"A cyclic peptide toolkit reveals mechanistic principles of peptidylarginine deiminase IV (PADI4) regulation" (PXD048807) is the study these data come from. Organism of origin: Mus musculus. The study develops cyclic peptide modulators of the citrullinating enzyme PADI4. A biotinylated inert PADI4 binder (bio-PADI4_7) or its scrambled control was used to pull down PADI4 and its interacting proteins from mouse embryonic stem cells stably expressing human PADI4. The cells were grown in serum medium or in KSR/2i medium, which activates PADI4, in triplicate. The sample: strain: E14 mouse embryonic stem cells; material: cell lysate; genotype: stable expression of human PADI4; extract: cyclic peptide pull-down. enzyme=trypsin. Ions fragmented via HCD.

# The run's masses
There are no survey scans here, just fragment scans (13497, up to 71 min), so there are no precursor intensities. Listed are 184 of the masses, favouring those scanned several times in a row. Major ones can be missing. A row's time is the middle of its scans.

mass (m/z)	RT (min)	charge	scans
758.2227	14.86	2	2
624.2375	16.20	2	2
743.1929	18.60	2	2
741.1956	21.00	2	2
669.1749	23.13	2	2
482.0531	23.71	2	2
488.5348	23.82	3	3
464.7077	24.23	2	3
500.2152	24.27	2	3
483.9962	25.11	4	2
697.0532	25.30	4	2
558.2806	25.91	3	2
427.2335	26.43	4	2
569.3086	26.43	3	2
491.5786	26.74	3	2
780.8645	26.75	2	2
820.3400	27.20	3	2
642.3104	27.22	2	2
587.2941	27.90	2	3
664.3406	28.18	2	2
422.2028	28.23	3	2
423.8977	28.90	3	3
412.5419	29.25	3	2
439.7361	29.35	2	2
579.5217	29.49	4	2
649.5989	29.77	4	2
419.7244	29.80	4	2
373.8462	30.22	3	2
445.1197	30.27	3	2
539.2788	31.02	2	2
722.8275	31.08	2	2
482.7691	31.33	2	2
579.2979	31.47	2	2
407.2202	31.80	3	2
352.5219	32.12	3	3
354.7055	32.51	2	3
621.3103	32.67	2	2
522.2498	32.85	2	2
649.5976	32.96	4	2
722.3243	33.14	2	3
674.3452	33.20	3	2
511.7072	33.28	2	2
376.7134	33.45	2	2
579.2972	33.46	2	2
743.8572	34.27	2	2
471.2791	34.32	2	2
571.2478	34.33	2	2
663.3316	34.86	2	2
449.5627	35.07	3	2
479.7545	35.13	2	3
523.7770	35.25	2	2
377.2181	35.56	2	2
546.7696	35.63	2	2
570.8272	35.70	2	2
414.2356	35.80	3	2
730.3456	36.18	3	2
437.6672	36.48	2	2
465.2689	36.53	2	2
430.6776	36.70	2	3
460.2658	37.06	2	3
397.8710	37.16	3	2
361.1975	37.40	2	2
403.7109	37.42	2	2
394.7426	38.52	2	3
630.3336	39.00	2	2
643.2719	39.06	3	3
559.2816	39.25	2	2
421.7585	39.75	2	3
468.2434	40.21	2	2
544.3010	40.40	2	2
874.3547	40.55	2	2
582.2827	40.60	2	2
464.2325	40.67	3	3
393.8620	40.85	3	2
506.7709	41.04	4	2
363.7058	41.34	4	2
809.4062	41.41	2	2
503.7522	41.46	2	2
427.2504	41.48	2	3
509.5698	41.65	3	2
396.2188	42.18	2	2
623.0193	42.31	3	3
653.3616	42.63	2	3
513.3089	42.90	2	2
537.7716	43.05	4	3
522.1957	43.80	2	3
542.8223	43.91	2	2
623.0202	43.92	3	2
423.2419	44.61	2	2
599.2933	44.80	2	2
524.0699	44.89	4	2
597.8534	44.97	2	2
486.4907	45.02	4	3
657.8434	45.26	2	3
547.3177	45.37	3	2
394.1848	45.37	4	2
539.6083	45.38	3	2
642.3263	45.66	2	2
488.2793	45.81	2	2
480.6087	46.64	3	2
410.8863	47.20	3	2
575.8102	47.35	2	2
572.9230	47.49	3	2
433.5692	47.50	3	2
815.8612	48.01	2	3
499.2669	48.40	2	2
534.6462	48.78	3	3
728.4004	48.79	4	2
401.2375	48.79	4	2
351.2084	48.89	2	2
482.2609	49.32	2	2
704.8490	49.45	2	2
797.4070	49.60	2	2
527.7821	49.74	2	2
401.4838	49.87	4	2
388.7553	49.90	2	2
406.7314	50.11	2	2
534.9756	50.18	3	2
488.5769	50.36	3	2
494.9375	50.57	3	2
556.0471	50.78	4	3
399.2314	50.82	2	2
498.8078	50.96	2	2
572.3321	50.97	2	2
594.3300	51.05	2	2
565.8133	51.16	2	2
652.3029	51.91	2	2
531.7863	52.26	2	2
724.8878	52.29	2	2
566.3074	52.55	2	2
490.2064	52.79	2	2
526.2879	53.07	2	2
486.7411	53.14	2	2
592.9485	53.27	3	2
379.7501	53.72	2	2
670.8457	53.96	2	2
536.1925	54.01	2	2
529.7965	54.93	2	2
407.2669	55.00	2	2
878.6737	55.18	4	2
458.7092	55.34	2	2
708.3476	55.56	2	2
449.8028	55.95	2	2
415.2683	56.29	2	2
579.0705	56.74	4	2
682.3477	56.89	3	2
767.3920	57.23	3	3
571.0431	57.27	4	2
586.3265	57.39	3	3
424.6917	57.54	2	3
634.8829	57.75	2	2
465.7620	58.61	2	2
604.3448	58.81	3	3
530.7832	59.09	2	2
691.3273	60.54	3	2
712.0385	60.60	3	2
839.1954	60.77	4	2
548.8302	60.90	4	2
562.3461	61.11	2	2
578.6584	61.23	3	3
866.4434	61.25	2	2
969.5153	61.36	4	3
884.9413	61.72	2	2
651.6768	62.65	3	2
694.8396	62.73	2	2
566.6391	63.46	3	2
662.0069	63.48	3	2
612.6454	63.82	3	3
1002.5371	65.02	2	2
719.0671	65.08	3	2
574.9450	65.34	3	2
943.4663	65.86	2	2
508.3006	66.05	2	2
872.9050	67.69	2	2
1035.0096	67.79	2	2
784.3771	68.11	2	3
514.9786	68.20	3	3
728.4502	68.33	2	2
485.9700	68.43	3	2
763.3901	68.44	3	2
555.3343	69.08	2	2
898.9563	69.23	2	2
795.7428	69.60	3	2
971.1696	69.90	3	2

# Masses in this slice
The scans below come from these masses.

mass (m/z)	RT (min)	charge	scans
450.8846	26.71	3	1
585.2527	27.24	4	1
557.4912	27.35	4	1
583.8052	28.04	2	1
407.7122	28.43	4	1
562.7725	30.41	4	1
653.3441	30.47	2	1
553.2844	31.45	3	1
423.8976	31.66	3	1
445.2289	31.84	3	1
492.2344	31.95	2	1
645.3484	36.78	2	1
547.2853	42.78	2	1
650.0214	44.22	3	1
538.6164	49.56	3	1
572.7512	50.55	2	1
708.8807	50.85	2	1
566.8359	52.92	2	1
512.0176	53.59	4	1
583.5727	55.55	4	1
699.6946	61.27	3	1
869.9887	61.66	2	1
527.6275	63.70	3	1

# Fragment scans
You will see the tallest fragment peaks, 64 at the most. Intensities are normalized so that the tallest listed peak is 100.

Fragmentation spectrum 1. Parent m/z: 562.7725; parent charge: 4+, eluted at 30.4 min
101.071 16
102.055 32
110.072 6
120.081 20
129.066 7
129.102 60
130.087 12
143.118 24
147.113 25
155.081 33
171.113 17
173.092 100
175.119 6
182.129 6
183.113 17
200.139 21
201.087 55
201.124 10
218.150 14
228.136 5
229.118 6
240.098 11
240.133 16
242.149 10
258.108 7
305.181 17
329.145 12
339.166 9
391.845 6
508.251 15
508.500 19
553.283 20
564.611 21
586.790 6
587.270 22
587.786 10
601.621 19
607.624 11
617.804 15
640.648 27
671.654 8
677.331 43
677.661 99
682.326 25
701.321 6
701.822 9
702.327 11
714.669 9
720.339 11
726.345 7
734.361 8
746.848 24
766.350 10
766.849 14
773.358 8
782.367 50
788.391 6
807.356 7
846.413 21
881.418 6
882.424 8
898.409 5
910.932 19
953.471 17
Assignment: AEQVEKAEEENRSENSLSAK
P(correct): 99%
Identified fragments: 147.113 = y1 +K, 218.150 = y2 +A, 305.181 = y3 +S, 553.283 = y10++, 617.804 = y11++ +E, 682.326 = y12++ +E, 746.848 = y13++ +E, 782.367 = y14++ +A, 846.413 = y15++ +K, 564.611 = y15+++, 910.932 = y16++ +E, 607.624 = y16+++, 640.648 = y17+++ +V, 726.345 = y19+++ +EQ, 201.087 = b2 +AE, 329.145 = b3 +Q, 701.321 = b19+++, 129.102 = y1-H2O, 130.087 = y1-NH3, 200.139 = y2-H2O, 201.124 = y2-NH3, 773.358 = y14-H2O++, 173.092 = a2, 228.136 = int. QV, 229.118 = int. VE, 240.098 = int. EQ-H2O, 258.108 = int. EQ, 101.071 = Q immonium, 102.055 = E immonium

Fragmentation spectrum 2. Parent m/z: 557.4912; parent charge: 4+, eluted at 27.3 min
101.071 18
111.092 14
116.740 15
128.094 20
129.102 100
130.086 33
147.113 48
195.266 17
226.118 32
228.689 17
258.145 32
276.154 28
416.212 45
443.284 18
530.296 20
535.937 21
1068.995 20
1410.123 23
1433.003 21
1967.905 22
Assignment: KKEGSNDEMSDNEEDLEEK via the M+1 peak
P(correct): 60%
Identified fragments: 147.113 = y1 +K, 276.154 = y2 +E, 129.102 = b2++ +KK, 530.296 = b5 +EGS, 130.086 = y1-NH3, 258.145 = y2-H2O

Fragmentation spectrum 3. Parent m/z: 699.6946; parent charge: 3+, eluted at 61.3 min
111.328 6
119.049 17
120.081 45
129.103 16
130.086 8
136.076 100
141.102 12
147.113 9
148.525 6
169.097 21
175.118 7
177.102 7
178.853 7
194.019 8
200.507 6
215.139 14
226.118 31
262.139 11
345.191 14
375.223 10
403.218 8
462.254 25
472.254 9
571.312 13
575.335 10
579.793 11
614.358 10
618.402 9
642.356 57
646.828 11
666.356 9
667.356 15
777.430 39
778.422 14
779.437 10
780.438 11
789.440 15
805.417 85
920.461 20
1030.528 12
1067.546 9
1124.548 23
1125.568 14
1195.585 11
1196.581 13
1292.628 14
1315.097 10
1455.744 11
Assignment: VRTDVAYPAGFMDVISIDK
P(correct): 99%
Identified fragments: 147.113 = y1 +K, 262.139 = y2 +D, 375.223 = y3 +I, 462.254 = y4 +S, 575.335 = y5 +I, 789.440 = y7 +DV, 920.461 = y8 +M, 1067.546 = y9 +F, 1124.548 = y10 +G, 1195.585 = y11 +A, 646.828 = y12++ +P, 1455.744 = y13 +Y, 472.254 = b4, 571.312 = b5 +V, 642.356 = b6 +A, 805.417 = b7 +Y, 403.218 = b7++, 1030.528 = b10 +PAG, 129.103 = y1-H2O, 130.086 = y1-NH3, 614.358 = a6, 141.102 = int. PA-CO, 169.097 = int. PA, 226.118 = int. PAG, 120.081 = F immonium, 136.076 = Y immonium, 1196.581 = y11 13C

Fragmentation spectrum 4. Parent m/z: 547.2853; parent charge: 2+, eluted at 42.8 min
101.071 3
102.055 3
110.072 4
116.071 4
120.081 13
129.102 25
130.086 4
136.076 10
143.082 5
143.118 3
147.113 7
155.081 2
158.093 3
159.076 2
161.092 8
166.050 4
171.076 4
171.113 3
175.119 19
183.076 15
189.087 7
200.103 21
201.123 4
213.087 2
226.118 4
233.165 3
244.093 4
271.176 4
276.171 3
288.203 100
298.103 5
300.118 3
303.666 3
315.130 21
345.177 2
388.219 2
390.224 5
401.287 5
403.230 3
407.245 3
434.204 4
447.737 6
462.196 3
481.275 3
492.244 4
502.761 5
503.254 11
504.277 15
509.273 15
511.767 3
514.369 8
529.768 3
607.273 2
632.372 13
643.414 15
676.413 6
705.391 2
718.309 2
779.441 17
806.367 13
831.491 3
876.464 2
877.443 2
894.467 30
Assignment: QADFFQIPK
P(correct): 80%
Other contenders: AQDFFQIPK - 10%
The order of two neighbouring residues is in doubt.
Identified fragments (top candidate): 147.113 = y1 +K, 632.372 = y5, 779.441 = y6 +F, 390.224 = y6++, 894.467 = y7 +D, 447.737 = y7++, 200.103 = b2 +QA, 315.130 = b3 +D, 462.196 = b4 +F, 129.102 = y1-H2O, 130.086 = y1-NH3, 876.464 = y7-H2O, 877.443 = y7-NH3, 183.076 = b2-NH3, 298.103 = b3-NH3, 101.071 = a1, 434.204 = a4, 120.081 = F immonium

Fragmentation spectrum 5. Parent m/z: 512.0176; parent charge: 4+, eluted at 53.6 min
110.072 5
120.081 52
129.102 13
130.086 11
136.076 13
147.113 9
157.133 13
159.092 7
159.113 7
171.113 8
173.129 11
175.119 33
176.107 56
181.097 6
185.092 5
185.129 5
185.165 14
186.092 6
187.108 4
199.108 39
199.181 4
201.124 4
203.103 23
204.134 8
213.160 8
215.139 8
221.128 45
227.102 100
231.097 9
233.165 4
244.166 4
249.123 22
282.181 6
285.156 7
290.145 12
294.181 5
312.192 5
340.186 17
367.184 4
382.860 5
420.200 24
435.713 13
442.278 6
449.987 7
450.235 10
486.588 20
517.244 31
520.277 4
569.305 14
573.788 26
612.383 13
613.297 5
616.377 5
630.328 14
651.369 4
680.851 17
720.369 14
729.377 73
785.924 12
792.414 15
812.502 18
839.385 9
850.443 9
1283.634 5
Assignment: FTPEIPTLLYHGTREDR
P(correct): 99%
Identified fragments: 175.119 = y1 +R, 290.145 = y2 +D, 367.184 = y6++, 435.713 = y7++ +H, 517.244 = y8++ +Y, 573.788 = y9++ +L, 382.860 = y9+++, 630.328 = y10++ +L, 680.851 = y11++ +T, 729.377 = y12++ +P, 486.588 = y12+++, 785.924 = y13++ +I, 850.443 = y14++ +E, 449.987 = y15++++ +P, 249.123 = b2 +FT, 720.369 = y12-H2O++, 221.128 = a2, 171.113 = int. TP-CO, 181.097 = int. TP-H2O, 199.108 = int. TP, 215.139 = int. TL, 227.102 = int. PE, 294.181 = int. IPT-H2O, 312.192 = int. IPT, 340.186 = int. PEI, 651.369 = int. PEIPTL, 110.072 = H immonium, 120.081 = F immonium, 136.076 = Y immonium, 450.235 = y15++++ 13C

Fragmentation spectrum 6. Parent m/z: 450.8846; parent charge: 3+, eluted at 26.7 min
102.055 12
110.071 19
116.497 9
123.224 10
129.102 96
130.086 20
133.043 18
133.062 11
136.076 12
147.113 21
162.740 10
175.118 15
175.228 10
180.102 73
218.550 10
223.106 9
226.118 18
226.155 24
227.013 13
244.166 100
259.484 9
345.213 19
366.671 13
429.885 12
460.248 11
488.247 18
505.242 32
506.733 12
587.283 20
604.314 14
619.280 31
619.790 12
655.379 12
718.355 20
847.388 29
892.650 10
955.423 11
Assignment: LM[+15.9949]DKENVC[+57.0215]TPK
P(correct): 99%
Identified fragments: 147.113 = y1 +K, 244.166 = y2 +P, 345.213 = y3 +T, 505.242 = y4 +C[+57.0215], 604.314 = y5 +V, 718.355 = y6 +N, 847.388 = y7 +E, 488.247 = y8++ +K, 619.280 = y10++ +M[+15.9949]D, 129.102 = y1-H2O, 130.086 = y1-NH3, 226.155 = y2-H2O, 587.283 = y5-NH3, 102.055 = E immonium, 133.043 = C(cam) immonium

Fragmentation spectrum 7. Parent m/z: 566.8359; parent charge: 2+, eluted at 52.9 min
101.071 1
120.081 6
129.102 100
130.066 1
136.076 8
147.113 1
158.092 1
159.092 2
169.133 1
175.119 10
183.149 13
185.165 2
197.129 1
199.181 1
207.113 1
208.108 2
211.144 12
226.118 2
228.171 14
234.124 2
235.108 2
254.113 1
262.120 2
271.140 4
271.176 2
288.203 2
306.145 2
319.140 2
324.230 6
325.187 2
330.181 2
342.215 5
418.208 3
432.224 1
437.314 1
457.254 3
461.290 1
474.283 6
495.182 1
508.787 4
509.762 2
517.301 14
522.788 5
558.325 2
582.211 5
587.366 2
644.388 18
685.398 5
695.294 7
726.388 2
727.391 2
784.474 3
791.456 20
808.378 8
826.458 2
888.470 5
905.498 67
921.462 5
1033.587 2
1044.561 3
Assignment: VKNFGIWLR
P(correct): 99%
Identified fragments: 175.119 = y1 +R, 288.203 = y2 +L, 474.283 = y3 +W, 587.366 = y4 +I, 644.388 = y5 +G, 791.456 = y6 +F, 905.498 = y7 +N, 1033.587 = y8 +K, 517.301 = y8++, 228.171 = b2 +VK, 342.215 = b3 +N, 158.092 = y1-NH3, 271.176 = y2-NH3, 457.254 = y3-NH3, 888.470 = y7-NH3, 508.787 = y8-NH3++, 211.144 = b2-NH3, 325.187 = b3-NH3, 558.325 = parent-NH3++, 234.124 = int. NF-CO, 262.120 = int. NF, 319.140 = int. NFG, 432.224 = int. NFGI, 120.081 = F immonium, 159.092 = W immonium
Likely also present: LPLLLSC[+57.0215]C[+57.0215]R (2+), giving 324.230 = b3, 437.314 = b4, 495.182 = y3, 582.211 = y4, 695.294 = y5, 808.378 = y6, 921.462 = y7

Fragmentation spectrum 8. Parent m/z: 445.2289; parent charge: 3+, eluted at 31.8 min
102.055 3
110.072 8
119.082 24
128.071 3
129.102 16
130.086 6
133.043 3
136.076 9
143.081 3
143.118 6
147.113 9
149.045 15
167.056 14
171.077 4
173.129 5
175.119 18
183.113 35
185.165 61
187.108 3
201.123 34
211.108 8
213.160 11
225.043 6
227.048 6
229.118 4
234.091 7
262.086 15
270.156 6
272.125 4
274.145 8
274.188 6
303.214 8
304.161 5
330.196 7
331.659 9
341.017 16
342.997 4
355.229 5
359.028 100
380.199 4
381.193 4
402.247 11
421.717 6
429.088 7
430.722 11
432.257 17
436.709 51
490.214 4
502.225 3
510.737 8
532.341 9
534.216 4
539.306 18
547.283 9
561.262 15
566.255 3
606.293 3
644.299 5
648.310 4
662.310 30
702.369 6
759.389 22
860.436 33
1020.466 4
Assignment: LVTC[+57.0215]TGYHQVR
P(correct): 99%
Identified fragments: 175.119 = y1 +R, 274.188 = y2 +V, 402.247 = y3 +Q, 539.306 = y4 +H, 270.156 = y4++, 702.369 = y5 +Y, 759.389 = y6 +G, 380.199 = y6++, 860.436 = y7 +T, 430.722 = y7++, 1020.466 = y8 +C[+57.0215], 510.737 = y8++, 561.262 = y9++ +T, 213.160 = b2 +LV, 421.717 = y7-H2O++, 502.225 = y8-NH3++, 185.165 = a2, 110.072 = H immonium, 133.043 = C(cam) immonium, 136.076 = Y immonium

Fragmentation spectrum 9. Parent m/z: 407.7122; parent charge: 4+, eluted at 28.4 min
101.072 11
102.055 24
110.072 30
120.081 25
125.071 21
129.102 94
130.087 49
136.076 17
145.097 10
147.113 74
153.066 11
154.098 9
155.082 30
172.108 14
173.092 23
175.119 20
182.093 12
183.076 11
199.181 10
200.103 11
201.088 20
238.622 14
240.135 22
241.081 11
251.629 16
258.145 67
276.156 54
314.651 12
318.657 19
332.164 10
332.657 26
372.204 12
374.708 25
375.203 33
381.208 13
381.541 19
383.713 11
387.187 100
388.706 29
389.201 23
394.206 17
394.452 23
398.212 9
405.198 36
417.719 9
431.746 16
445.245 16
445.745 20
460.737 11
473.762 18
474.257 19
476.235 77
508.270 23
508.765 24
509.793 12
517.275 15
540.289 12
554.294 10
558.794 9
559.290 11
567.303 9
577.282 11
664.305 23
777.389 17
Assignment: QASKEHLLGSTAEEK
P(correct): 99%
Identified fragments: 147.113 = y1 +K, 276.156 = y2 +E, 405.198 = y3 +E, 476.235 = y4 +A, 238.622 = y4++, 577.282 = y5 +T, 664.305 = y6 +S, 332.657 = y6++, 417.719 = y8++ +LG, 474.257 = y9++ +L, 200.103 = b2 +QA, 129.102 = y1-H2O, 130.087 = y1-NH3, 258.145 = y2-H2O, 387.187 = y3-H2O, 182.093 = b2-H2O, 183.076 = b2-NH3, 332.164 = b6-H2O++, 777.389 = b7-NH3, 388.706 = b7-H2O++, 389.201 = b7-NH3++, 445.245 = b8-H2O++, 445.745 = b8-NH3++, 473.762 = b9-H2O++, 517.275 = b10-H2O++, 101.072 = a1, 172.108 = a2, 145.097 = int. TA-CO, 155.082 = int. TA-H2O, 173.092 = int. TA, 201.088 = int. AE, 102.055 = E immonium, 110.072 = H immonium

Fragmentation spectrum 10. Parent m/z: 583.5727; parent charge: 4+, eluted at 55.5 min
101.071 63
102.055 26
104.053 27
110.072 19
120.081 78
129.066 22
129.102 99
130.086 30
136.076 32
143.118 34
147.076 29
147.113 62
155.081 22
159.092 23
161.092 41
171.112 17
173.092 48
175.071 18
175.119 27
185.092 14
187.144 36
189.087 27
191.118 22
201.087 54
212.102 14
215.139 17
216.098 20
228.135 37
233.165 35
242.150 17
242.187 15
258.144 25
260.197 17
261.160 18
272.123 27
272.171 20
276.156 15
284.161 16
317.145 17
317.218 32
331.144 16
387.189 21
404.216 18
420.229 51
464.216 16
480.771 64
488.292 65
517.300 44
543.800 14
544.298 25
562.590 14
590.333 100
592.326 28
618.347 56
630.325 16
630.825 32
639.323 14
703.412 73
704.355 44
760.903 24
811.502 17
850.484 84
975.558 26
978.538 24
Assignment: SSTLKEIEDLKLENLTLQEK
P(correct): 90%
Identified fragments: 147.113 = y1 +K, 276.156 = y2 +E, 404.216 = y3 +Q, 618.347 = y5 +TL, 544.298 = y9++, 175.071 = b2 +SS, 517.300 = b5 +TLK, 129.102 = y1-H2O, 130.086 = y1-NH3, 258.144 = y2-H2O, 387.189 = y3-NH3, 147.076 = a2, 101.071 = Q immonium, 102.055 = E immonium

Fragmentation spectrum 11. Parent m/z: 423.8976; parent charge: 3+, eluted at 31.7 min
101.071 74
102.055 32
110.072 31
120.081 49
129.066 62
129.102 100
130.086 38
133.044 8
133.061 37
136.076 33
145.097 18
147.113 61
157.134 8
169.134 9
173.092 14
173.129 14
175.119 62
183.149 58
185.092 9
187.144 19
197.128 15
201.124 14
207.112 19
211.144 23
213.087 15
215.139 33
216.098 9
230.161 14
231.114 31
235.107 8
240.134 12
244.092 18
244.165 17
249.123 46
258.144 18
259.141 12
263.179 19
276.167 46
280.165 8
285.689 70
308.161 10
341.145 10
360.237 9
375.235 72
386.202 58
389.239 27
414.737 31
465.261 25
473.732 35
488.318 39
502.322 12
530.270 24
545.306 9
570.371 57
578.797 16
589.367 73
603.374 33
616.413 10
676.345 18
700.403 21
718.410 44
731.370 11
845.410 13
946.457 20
Assignment: LPLTNSDRPEK
P(correct): 99%
Identified fragments: 147.113 = y1 +K, 731.370 = y6, 845.410 = y7 +N, 946.457 = y8 +T, 473.732 = y8++, 530.270 = y9++ +L, 578.797 = y10++ +P, 386.202 = y10+++, 211.144 = b2 +LP, 129.102 = y1-H2O, 130.086 = y1-NH3, 258.144 = y2-H2O, 183.149 = a2, 102.055 = E immonium

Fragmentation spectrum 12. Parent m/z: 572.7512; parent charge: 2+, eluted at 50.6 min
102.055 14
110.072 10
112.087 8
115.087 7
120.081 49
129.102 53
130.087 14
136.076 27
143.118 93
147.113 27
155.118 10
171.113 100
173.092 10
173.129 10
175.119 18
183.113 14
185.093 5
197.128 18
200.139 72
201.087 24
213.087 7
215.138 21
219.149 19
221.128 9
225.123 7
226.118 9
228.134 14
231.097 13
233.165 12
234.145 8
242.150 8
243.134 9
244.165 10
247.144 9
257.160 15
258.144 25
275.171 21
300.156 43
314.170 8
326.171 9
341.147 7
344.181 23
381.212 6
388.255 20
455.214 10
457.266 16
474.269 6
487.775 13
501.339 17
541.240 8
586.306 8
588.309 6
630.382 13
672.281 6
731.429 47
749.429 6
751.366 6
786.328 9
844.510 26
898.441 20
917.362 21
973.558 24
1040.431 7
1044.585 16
Assignment: NIMNMC[+57.0215]FSK
P(correct): 99%
Identified fragments: 147.113 = y1 +K, 234.145 = y2 +S, 381.212 = y3 +F, 541.240 = y4 +C[+57.0215], 672.281 = y5 +M, 786.328 = y6 +N, 917.362 = y7 +M, 228.134 = b2 +NI, 129.102 = y1-H2O, 130.087 = y1-NH3, 455.214 = b4-H2O, 200.139 = a2, 120.081 = F immonium
Likely also present: VAEITELIQK (2+), giving 171.113 = b2, 275.171 = y2, 300.156 = b3, 388.255 = y3, 501.339 = y4, 630.382 = y5, 731.429 = y6, 844.510 = y7, 973.558 = y8

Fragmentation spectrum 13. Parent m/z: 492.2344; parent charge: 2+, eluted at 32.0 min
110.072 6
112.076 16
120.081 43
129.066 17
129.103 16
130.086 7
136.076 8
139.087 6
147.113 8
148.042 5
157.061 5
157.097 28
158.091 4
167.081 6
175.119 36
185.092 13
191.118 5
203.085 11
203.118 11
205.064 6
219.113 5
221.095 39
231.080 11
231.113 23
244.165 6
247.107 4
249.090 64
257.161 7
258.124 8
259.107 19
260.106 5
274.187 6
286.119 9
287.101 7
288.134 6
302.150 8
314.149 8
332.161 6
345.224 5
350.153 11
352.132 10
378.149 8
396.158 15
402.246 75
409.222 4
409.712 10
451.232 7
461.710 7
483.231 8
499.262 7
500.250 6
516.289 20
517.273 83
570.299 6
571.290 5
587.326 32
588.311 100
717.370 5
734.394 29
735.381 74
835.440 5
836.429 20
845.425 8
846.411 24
Assignment: M[+15.9949]TC[+57.0215]RLMR
P(correct): 80%
Identified fragments: 175.119 = y1 +R, 735.381 = y5, 836.429 = y6 +T, 249.090 = b2 +M[+15.9949]T, 158.091 = y1-NH3, 409.712 = y6-H2O++, 185.092 = b2-CH4SO, 231.080 = b2-H2O, 221.095 = a2, 483.231 = parent-H2O++

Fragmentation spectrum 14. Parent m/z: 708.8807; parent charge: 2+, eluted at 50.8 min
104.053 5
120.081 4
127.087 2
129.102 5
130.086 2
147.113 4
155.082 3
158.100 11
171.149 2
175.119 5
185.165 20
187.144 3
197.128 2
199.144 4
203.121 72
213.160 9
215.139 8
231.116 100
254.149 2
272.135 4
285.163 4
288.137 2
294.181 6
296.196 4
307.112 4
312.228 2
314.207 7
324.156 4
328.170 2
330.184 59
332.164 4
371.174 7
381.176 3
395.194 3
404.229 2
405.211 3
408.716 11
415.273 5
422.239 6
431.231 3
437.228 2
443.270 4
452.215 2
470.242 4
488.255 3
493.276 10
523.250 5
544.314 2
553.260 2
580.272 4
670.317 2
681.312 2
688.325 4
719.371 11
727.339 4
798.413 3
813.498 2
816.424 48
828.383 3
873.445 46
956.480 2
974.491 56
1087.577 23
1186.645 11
Assignment: MVVITGPPEAQFK
P(correct): 99%
Identified fragments: 147.113 = y1 +K, 294.181 = y2 +F, 422.239 = y3 +Q, 493.276 = y4 +A, 719.371 = y6 +PE, 816.424 = y7 +P, 408.716 = y7++, 873.445 = y8 +G, 437.228 = y8++, 974.491 = y9 +T, 1087.577 = y10 +I, 1186.645 = y11 +V, 231.116 = b2 +MV, 330.184 = b3 +V, 443.270 = b4 +I, 544.314 = b5 +T, 129.102 = y1-H2O, 130.086 = y1-NH3, 404.229 = y3-H2O, 405.211 = y3-NH3, 798.413 = y7-H2O, 956.480 = y9-H2O, 203.121 = a2, 415.273 = a4, 127.087 = int. GP-CO, 155.082 = int. GP, 171.149 = int. VV-CO, 185.165 = int. VI-CO, 187.144 = int. IT-CO, 197.128 = int. IT-H2O, 199.144 = int. VV, 213.160 = int. VI, 215.139 = int. IT, 296.196 = int. VIT-H2O, 312.228 = int. VVI, 314.207 = int. VIT, 324.156 = int. PPE, 381.176 = int. GPPE, 395.194 = int. PPEA, 523.250 = int. PPEAQ, 670.317 = int. PPEAQF, 104.053 = M immonium, 120.081 = F immonium

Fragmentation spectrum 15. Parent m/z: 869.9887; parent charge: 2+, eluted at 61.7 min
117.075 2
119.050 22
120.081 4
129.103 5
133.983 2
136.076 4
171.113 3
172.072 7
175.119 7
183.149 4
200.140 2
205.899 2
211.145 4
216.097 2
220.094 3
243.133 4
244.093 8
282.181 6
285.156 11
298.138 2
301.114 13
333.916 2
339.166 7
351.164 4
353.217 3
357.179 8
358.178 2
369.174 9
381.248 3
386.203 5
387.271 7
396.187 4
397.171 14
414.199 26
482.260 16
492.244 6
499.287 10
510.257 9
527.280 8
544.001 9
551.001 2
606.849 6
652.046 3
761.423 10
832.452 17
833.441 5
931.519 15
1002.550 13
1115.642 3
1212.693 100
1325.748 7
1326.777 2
Assignment: LGNELPLAVASTADLVR
P(correct): 99%
Identified fragments: 175.119 = y1 +R, 387.271 = y3 +LV, 832.452 = y8, 931.519 = y9 +V, 1002.550 = y10 +A, 1115.642 = y11 +L, 1212.693 = y12 +P, 606.849 = y12++, 171.113 = b2 +LG, 285.156 = b3 +N, 414.199 = b4 +E, 527.280 = b5 +L, 396.187 = b4-H2O, 397.171 = b4-NH3, 510.257 = b5-NH3, 386.203 = a4, 499.287 = a5, 172.072 = int. GN, 183.149 = int. LP-CO, 211.145 = int. LP, 216.097 = int. NE-CO, 243.133 = int. EL, 244.093 = int. NE, 282.181 = int. PLA, 301.114 = int. GNE, 339.166 = int. NEL-H2O, 357.179 = int. NEL, 381.248 = int. PLAV

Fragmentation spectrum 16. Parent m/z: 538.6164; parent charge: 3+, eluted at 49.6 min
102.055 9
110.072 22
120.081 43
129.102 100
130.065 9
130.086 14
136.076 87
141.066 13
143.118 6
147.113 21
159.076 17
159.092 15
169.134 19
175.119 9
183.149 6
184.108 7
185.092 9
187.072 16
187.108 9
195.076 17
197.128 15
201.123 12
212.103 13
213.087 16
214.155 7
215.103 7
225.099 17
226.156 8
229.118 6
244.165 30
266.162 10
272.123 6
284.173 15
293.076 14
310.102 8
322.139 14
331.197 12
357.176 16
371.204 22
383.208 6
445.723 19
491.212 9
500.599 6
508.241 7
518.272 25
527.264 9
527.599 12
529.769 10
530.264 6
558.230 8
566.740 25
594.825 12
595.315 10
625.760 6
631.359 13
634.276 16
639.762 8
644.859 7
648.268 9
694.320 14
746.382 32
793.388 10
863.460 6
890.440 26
Assignment: unassigned

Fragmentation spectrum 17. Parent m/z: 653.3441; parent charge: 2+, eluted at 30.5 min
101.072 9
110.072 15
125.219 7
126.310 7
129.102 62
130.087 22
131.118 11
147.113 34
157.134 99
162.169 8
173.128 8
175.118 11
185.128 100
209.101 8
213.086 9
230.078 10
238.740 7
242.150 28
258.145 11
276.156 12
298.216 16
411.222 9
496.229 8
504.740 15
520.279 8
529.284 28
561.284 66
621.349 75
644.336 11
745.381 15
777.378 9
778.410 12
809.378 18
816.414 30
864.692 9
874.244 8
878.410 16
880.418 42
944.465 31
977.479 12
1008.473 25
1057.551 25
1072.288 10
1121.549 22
Assignment: AILQATM[+15.9949]REEK
P(correct): 99%
Identified fragments: 147.113 = y1 +K, 276.156 = y2 +E, 809.378 = y6, 880.418 = y7 +A, 1008.473 = y8 +Q, 504.740 = y8++, 1121.549 = y9 +L, 561.284 = y9++, 185.128 = b2 +AI, 298.216 = b3 +L, 745.381 = b7, 129.102 = y1-H2O, 130.087 = y1-NH3, 258.145 = y2-H2O, 496.229 = y8-NH3++, 529.284 = y9-CH4SO++, 157.134 = a2, 621.349 = parent-CH4SO++, 644.336 = parent-H2O++, 242.150 = int. LQ, 101.072 = Q immonium

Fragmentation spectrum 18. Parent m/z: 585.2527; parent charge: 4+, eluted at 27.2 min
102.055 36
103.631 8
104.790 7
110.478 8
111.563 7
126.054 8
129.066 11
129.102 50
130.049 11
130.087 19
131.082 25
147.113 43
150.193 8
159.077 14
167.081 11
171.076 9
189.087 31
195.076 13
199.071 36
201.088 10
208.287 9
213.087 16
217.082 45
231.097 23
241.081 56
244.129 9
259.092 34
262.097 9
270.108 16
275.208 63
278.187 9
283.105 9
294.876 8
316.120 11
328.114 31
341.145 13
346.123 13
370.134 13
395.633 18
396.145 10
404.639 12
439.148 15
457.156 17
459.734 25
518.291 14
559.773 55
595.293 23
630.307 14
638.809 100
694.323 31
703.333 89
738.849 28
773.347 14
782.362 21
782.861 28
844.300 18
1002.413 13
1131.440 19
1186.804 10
Assignment: EESEEGNSAESAAEERDQDKK
P(correct): 99%
Identified fragments: 147.113 = y1 +K, 275.208 = y2 +K, 518.291 = y4 +QD, 459.734 = y7++ +ERD, 559.773 = y9++ +AE, 595.293 = y10++ +A, 638.809 = y11++ +S, 703.333 = y12++ +E, 738.849 = y13++ +A, 782.362 = y14++ +S, 259.092 = b2 +EE, 346.123 = b3 +S, 129.102 = y1-H2O, 130.087 = y1-NH3, 694.323 = y12-H2O++, 241.081 = b2-H2O, 328.114 = b3-H2O, 457.156 = b4-H2O, 844.300 = b8-H2O, 102.055 = a1, 231.097 = a2, 131.082 = int. SA-CO, 159.077 = int. SA, 189.087 = int. ES-CO, 199.071 = int. ES-H2O, 201.088 = int. AE, 217.082 = int. ES, 244.129 = int. DK, 782.861 = y14++ 13C

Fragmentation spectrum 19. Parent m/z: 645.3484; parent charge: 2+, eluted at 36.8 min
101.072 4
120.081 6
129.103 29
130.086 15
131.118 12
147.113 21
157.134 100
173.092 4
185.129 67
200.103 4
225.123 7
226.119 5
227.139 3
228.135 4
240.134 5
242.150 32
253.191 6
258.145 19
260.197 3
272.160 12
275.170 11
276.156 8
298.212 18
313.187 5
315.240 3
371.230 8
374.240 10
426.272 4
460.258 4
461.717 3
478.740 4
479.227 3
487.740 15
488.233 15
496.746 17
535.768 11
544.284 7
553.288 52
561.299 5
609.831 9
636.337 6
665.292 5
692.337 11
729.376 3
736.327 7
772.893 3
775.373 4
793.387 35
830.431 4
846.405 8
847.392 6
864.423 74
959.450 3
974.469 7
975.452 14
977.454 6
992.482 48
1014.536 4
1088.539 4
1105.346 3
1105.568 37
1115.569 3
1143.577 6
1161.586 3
Against scan 17, the neutral mass is about 15.99 Da lighter. The peaks in common include scan 17's b2, b3, y1 and y2. Moved by the same mass, divided by the ion's charge: that scan's y6 to 793.387, y7 to 864.423, y8 to 992.482, y8++ to 496.746, y9 to 1105.568.
Assignment: AILQATMREEK
P(correct): 99%
Identified fragments: 147.113 = y1 +K, 276.156 = y2 +E, 561.299 = y4 +RE, 692.337 = y5 +M, 793.387 = y6 +T, 864.423 = y7 +A, 992.482 = y8 +Q, 496.746 = y8++, 1105.568 = y9 +L, 553.288 = y9++, 609.831 = y10++ +I, 185.129 = b2 +AI, 298.212 = b3 +L, 426.272 = b4 +Q, 1014.536 = b9, 1143.577 = b10 +E, 129.103 = y1-H2O, 130.086 = y1-NH3, 258.145 = y2-H2O, 775.373 = y6-H2O, 847.392 = y7-NH3, 974.469 = y8-H2O, 975.452 = y8-NH3, 487.740 = y8-H2O++, 488.233 = y8-NH3++, 1088.539 = y9-NH3, 544.284 = y9-H2O++, 157.134 = a2, 636.337 = parent-H2O++, 173.092 = int. AT, 200.103 = int. QA, 242.150 = int. LQ, 313.187 = int. LQA, 101.072 = Q immonium

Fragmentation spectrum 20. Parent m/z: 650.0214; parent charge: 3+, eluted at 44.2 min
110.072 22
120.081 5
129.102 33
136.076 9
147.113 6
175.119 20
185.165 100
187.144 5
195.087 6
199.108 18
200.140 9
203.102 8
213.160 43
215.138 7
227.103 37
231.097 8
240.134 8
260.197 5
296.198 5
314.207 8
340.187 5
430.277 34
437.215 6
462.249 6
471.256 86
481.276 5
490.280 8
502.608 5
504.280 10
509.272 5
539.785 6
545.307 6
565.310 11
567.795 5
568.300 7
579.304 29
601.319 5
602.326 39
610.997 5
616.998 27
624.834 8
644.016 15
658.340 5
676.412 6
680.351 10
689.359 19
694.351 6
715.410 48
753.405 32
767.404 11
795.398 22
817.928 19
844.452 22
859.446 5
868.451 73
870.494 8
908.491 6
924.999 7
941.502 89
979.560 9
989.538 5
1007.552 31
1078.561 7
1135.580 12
Assignment: VLTEKELGHPEIGDAIAR
P(correct): 99%
Identified fragments: 175.119 = y1 +R, 430.277 = y4 +AIA, 545.307 = y5 +D, 602.326 = y6 +G, 715.410 = y7 +I, 844.452 = y8 +E, 941.502 = y9 +P, 471.256 = y9++, 1078.561 = y10 +H, 539.785 = y10++, 1135.580 = y11 +G, 568.300 = y11++, 624.834 = y12++ +L, 689.359 = y13++ +E, 753.405 = y14++ +K, 817.928 = y15++ +E, 868.451 = y16++ +T, 579.304 = y16+++, 924.999 = y17++ +L, 616.998 = y17+++, 213.160 = b2 +VL, 314.207 = b3 +T, 870.494 = b8, 1007.552 = b9 +H, 504.280 = b9++, 462.249 = y9-H2O++, 680.351 = y13-H2O++, 859.446 = y16-H2O++, 296.198 = b3-H2O, 989.538 = b9-H2O, 185.165 = a2, 979.560 = a9, 644.016 = parent-H2O+++, 187.144 = int. LT-CO, 195.087 = int. GH, 199.108 = int. PE-CO, 203.102 = int. TE-CO, 215.138 = int. LT, 227.103 = int. PE, 231.097 = int. TE, 340.187 = int. PEI, 437.215 = int. ELGH, 110.072 = H immonium

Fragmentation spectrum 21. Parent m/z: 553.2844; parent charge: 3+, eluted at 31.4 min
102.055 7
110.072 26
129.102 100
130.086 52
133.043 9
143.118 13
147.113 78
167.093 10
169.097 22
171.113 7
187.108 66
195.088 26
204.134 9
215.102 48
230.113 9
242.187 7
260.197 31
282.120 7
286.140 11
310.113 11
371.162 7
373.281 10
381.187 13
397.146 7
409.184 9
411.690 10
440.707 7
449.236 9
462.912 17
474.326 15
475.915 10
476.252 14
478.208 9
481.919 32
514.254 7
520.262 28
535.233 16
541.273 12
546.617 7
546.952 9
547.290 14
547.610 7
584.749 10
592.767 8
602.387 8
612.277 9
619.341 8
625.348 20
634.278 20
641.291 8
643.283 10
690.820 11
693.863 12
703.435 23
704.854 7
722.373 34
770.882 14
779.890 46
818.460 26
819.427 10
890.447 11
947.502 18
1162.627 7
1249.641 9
Assignment: VDGHSSKEDTQTLLK
P(correct): 99%
Identified fragments: 147.113 = y1 +K, 260.197 = y2 +L, 373.281 = y3 +L, 474.326 = y4 +T, 602.387 = y5 +Q, 703.435 = y6 +T, 818.460 = y7 +D, 947.502 = y8 +E, 1162.627 = y10 +SK, 693.863 = y12++ +HS, 462.912 = y12+++, 722.373 = y13++ +G, 481.919 = y13+++, 779.890 = y14++ +D, 520.262 = y14+++, 215.102 = b2 +VD, 409.184 = b4 +GH, 478.208 = b9++, 592.767 = b11++ +TQ, 643.283 = b12++ +T, 129.102 = y1-H2O, 130.086 = y1-NH3, 242.187 = y2-H2O, 770.882 = y14-H2O++, 411.690 = b8-H2O++, 634.278 = b12-H2O++, 690.820 = b13-H2O++, 187.108 = a2, 381.187 = a4, 547.610 = parent-NH3+++, 167.093 = int. GH-CO, 195.088 = int. GH, 230.113 = int. TQ, 282.120 = int. GHS, 310.113 = int. DGH, 397.146 = int. DGHS, 102.055 = E immonium, 110.072 = H immonium

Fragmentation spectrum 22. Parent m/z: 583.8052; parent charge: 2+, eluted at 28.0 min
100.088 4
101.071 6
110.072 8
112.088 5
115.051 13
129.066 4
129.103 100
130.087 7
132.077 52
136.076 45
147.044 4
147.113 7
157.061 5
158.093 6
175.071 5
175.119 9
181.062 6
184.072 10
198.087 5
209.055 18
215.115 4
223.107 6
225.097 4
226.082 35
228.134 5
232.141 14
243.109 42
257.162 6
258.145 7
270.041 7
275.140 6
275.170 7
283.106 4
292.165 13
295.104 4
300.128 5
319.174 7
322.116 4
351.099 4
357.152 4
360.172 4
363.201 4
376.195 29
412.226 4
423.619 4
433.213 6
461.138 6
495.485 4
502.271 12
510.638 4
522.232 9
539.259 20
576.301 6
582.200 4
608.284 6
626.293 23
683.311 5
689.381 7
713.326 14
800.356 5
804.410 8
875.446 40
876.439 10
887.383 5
Assignment: YKADLATEQK
P(correct): 99%
Identified fragments: 147.113 = y1 +K, 275.170 = y2 +Q, 576.301 = y5 +ATE, 689.381 = y6 +L, 804.410 = y7 +D, 875.446 = y8 +A, 502.271 = y9++ +K, 292.165 = b2 +YK, 363.201 = b3 +A, 129.103 = y1-H2O, 130.087 = y1-NH3, 257.162 = y2-H2O, 258.145 = y2-NH3, 275.140 = b2-NH3, 101.071 = Q immonium, 136.076 = Y immonium

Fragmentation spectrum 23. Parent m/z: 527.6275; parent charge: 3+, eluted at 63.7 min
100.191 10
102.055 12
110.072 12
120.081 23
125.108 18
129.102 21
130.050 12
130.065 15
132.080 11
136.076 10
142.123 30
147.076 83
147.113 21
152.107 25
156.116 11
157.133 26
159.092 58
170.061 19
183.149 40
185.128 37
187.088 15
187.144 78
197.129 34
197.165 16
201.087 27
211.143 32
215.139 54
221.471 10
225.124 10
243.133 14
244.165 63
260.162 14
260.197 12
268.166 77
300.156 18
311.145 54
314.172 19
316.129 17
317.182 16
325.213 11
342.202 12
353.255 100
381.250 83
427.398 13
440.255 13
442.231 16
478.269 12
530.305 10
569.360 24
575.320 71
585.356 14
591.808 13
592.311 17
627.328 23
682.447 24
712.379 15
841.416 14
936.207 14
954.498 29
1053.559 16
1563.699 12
Assignment: LTLAEVLEHPW[+31.9898]IK
P(correct): 90%
Identified fragments: 147.113 = y1 +K, 260.197 = y2 +I, 478.269 = y3 +W[+31.9898], 575.320 = y4 +P, 712.379 = y5 +H, 841.416 = y6 +E, 954.498 = y7 +L, 1053.559 = y8 +V, 591.808 = y9++ +E, 627.328 = y10++ +A, 215.139 = b2 +LT, 129.102 = y1-H2O, 197.129 = b2-H2O, 381.250 = b4-H2O, 187.144 = a2, 300.156 = int. AEV, 314.172 = int. LAE, 342.202 = int. EVL, 102.055 = E immonium, 110.072 = H immonium, 159.092 = W immonium, 592.311 = y9++ 13C

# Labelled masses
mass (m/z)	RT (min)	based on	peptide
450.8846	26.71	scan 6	LM[+15.9949]DKENVC[+57.0215]TPK
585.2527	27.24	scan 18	EESEEGNSAESAAEERDQDKK
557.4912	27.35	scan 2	KKEGSNDEMSDNEEDLEEK via the M+1 peak (uncertain)
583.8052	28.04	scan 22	YKADLATEQK
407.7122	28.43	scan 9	QASKEHLLGSTAEEK
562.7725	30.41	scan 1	AEQVEKAEEENRSENSLSAK
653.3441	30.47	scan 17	AILQATM[+15.9949]REEK
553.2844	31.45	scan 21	VDGHSSKEDTQTLLK
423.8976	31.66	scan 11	LPLTNSDRPEK
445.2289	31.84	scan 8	LVTC[+57.0215]TGYHQVR
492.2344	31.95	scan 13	M[+15.9949]TC[+57.0215]RLMR (uncertain)
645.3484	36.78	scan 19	AILQATMREEK
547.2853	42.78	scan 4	QADFFQIPK (uncertain)
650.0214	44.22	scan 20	VLTEKELGHPEIGDAIAR
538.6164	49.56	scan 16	unknown
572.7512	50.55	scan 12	NIMNMC[+57.0215]FSK
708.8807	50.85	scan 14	MVVITGPPEAQFK
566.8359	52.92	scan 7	VKNFGIWLR
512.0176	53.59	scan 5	FTPEIPTLLYHGTREDR
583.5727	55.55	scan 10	SSTLKEIEDLKLENLTLQEK
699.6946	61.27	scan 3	VRTDVAYPAGFMDVISIDK
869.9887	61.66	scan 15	LGNELPLAVASTADLVR
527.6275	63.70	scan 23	LTLAEVLEHPW[+31.9898]IK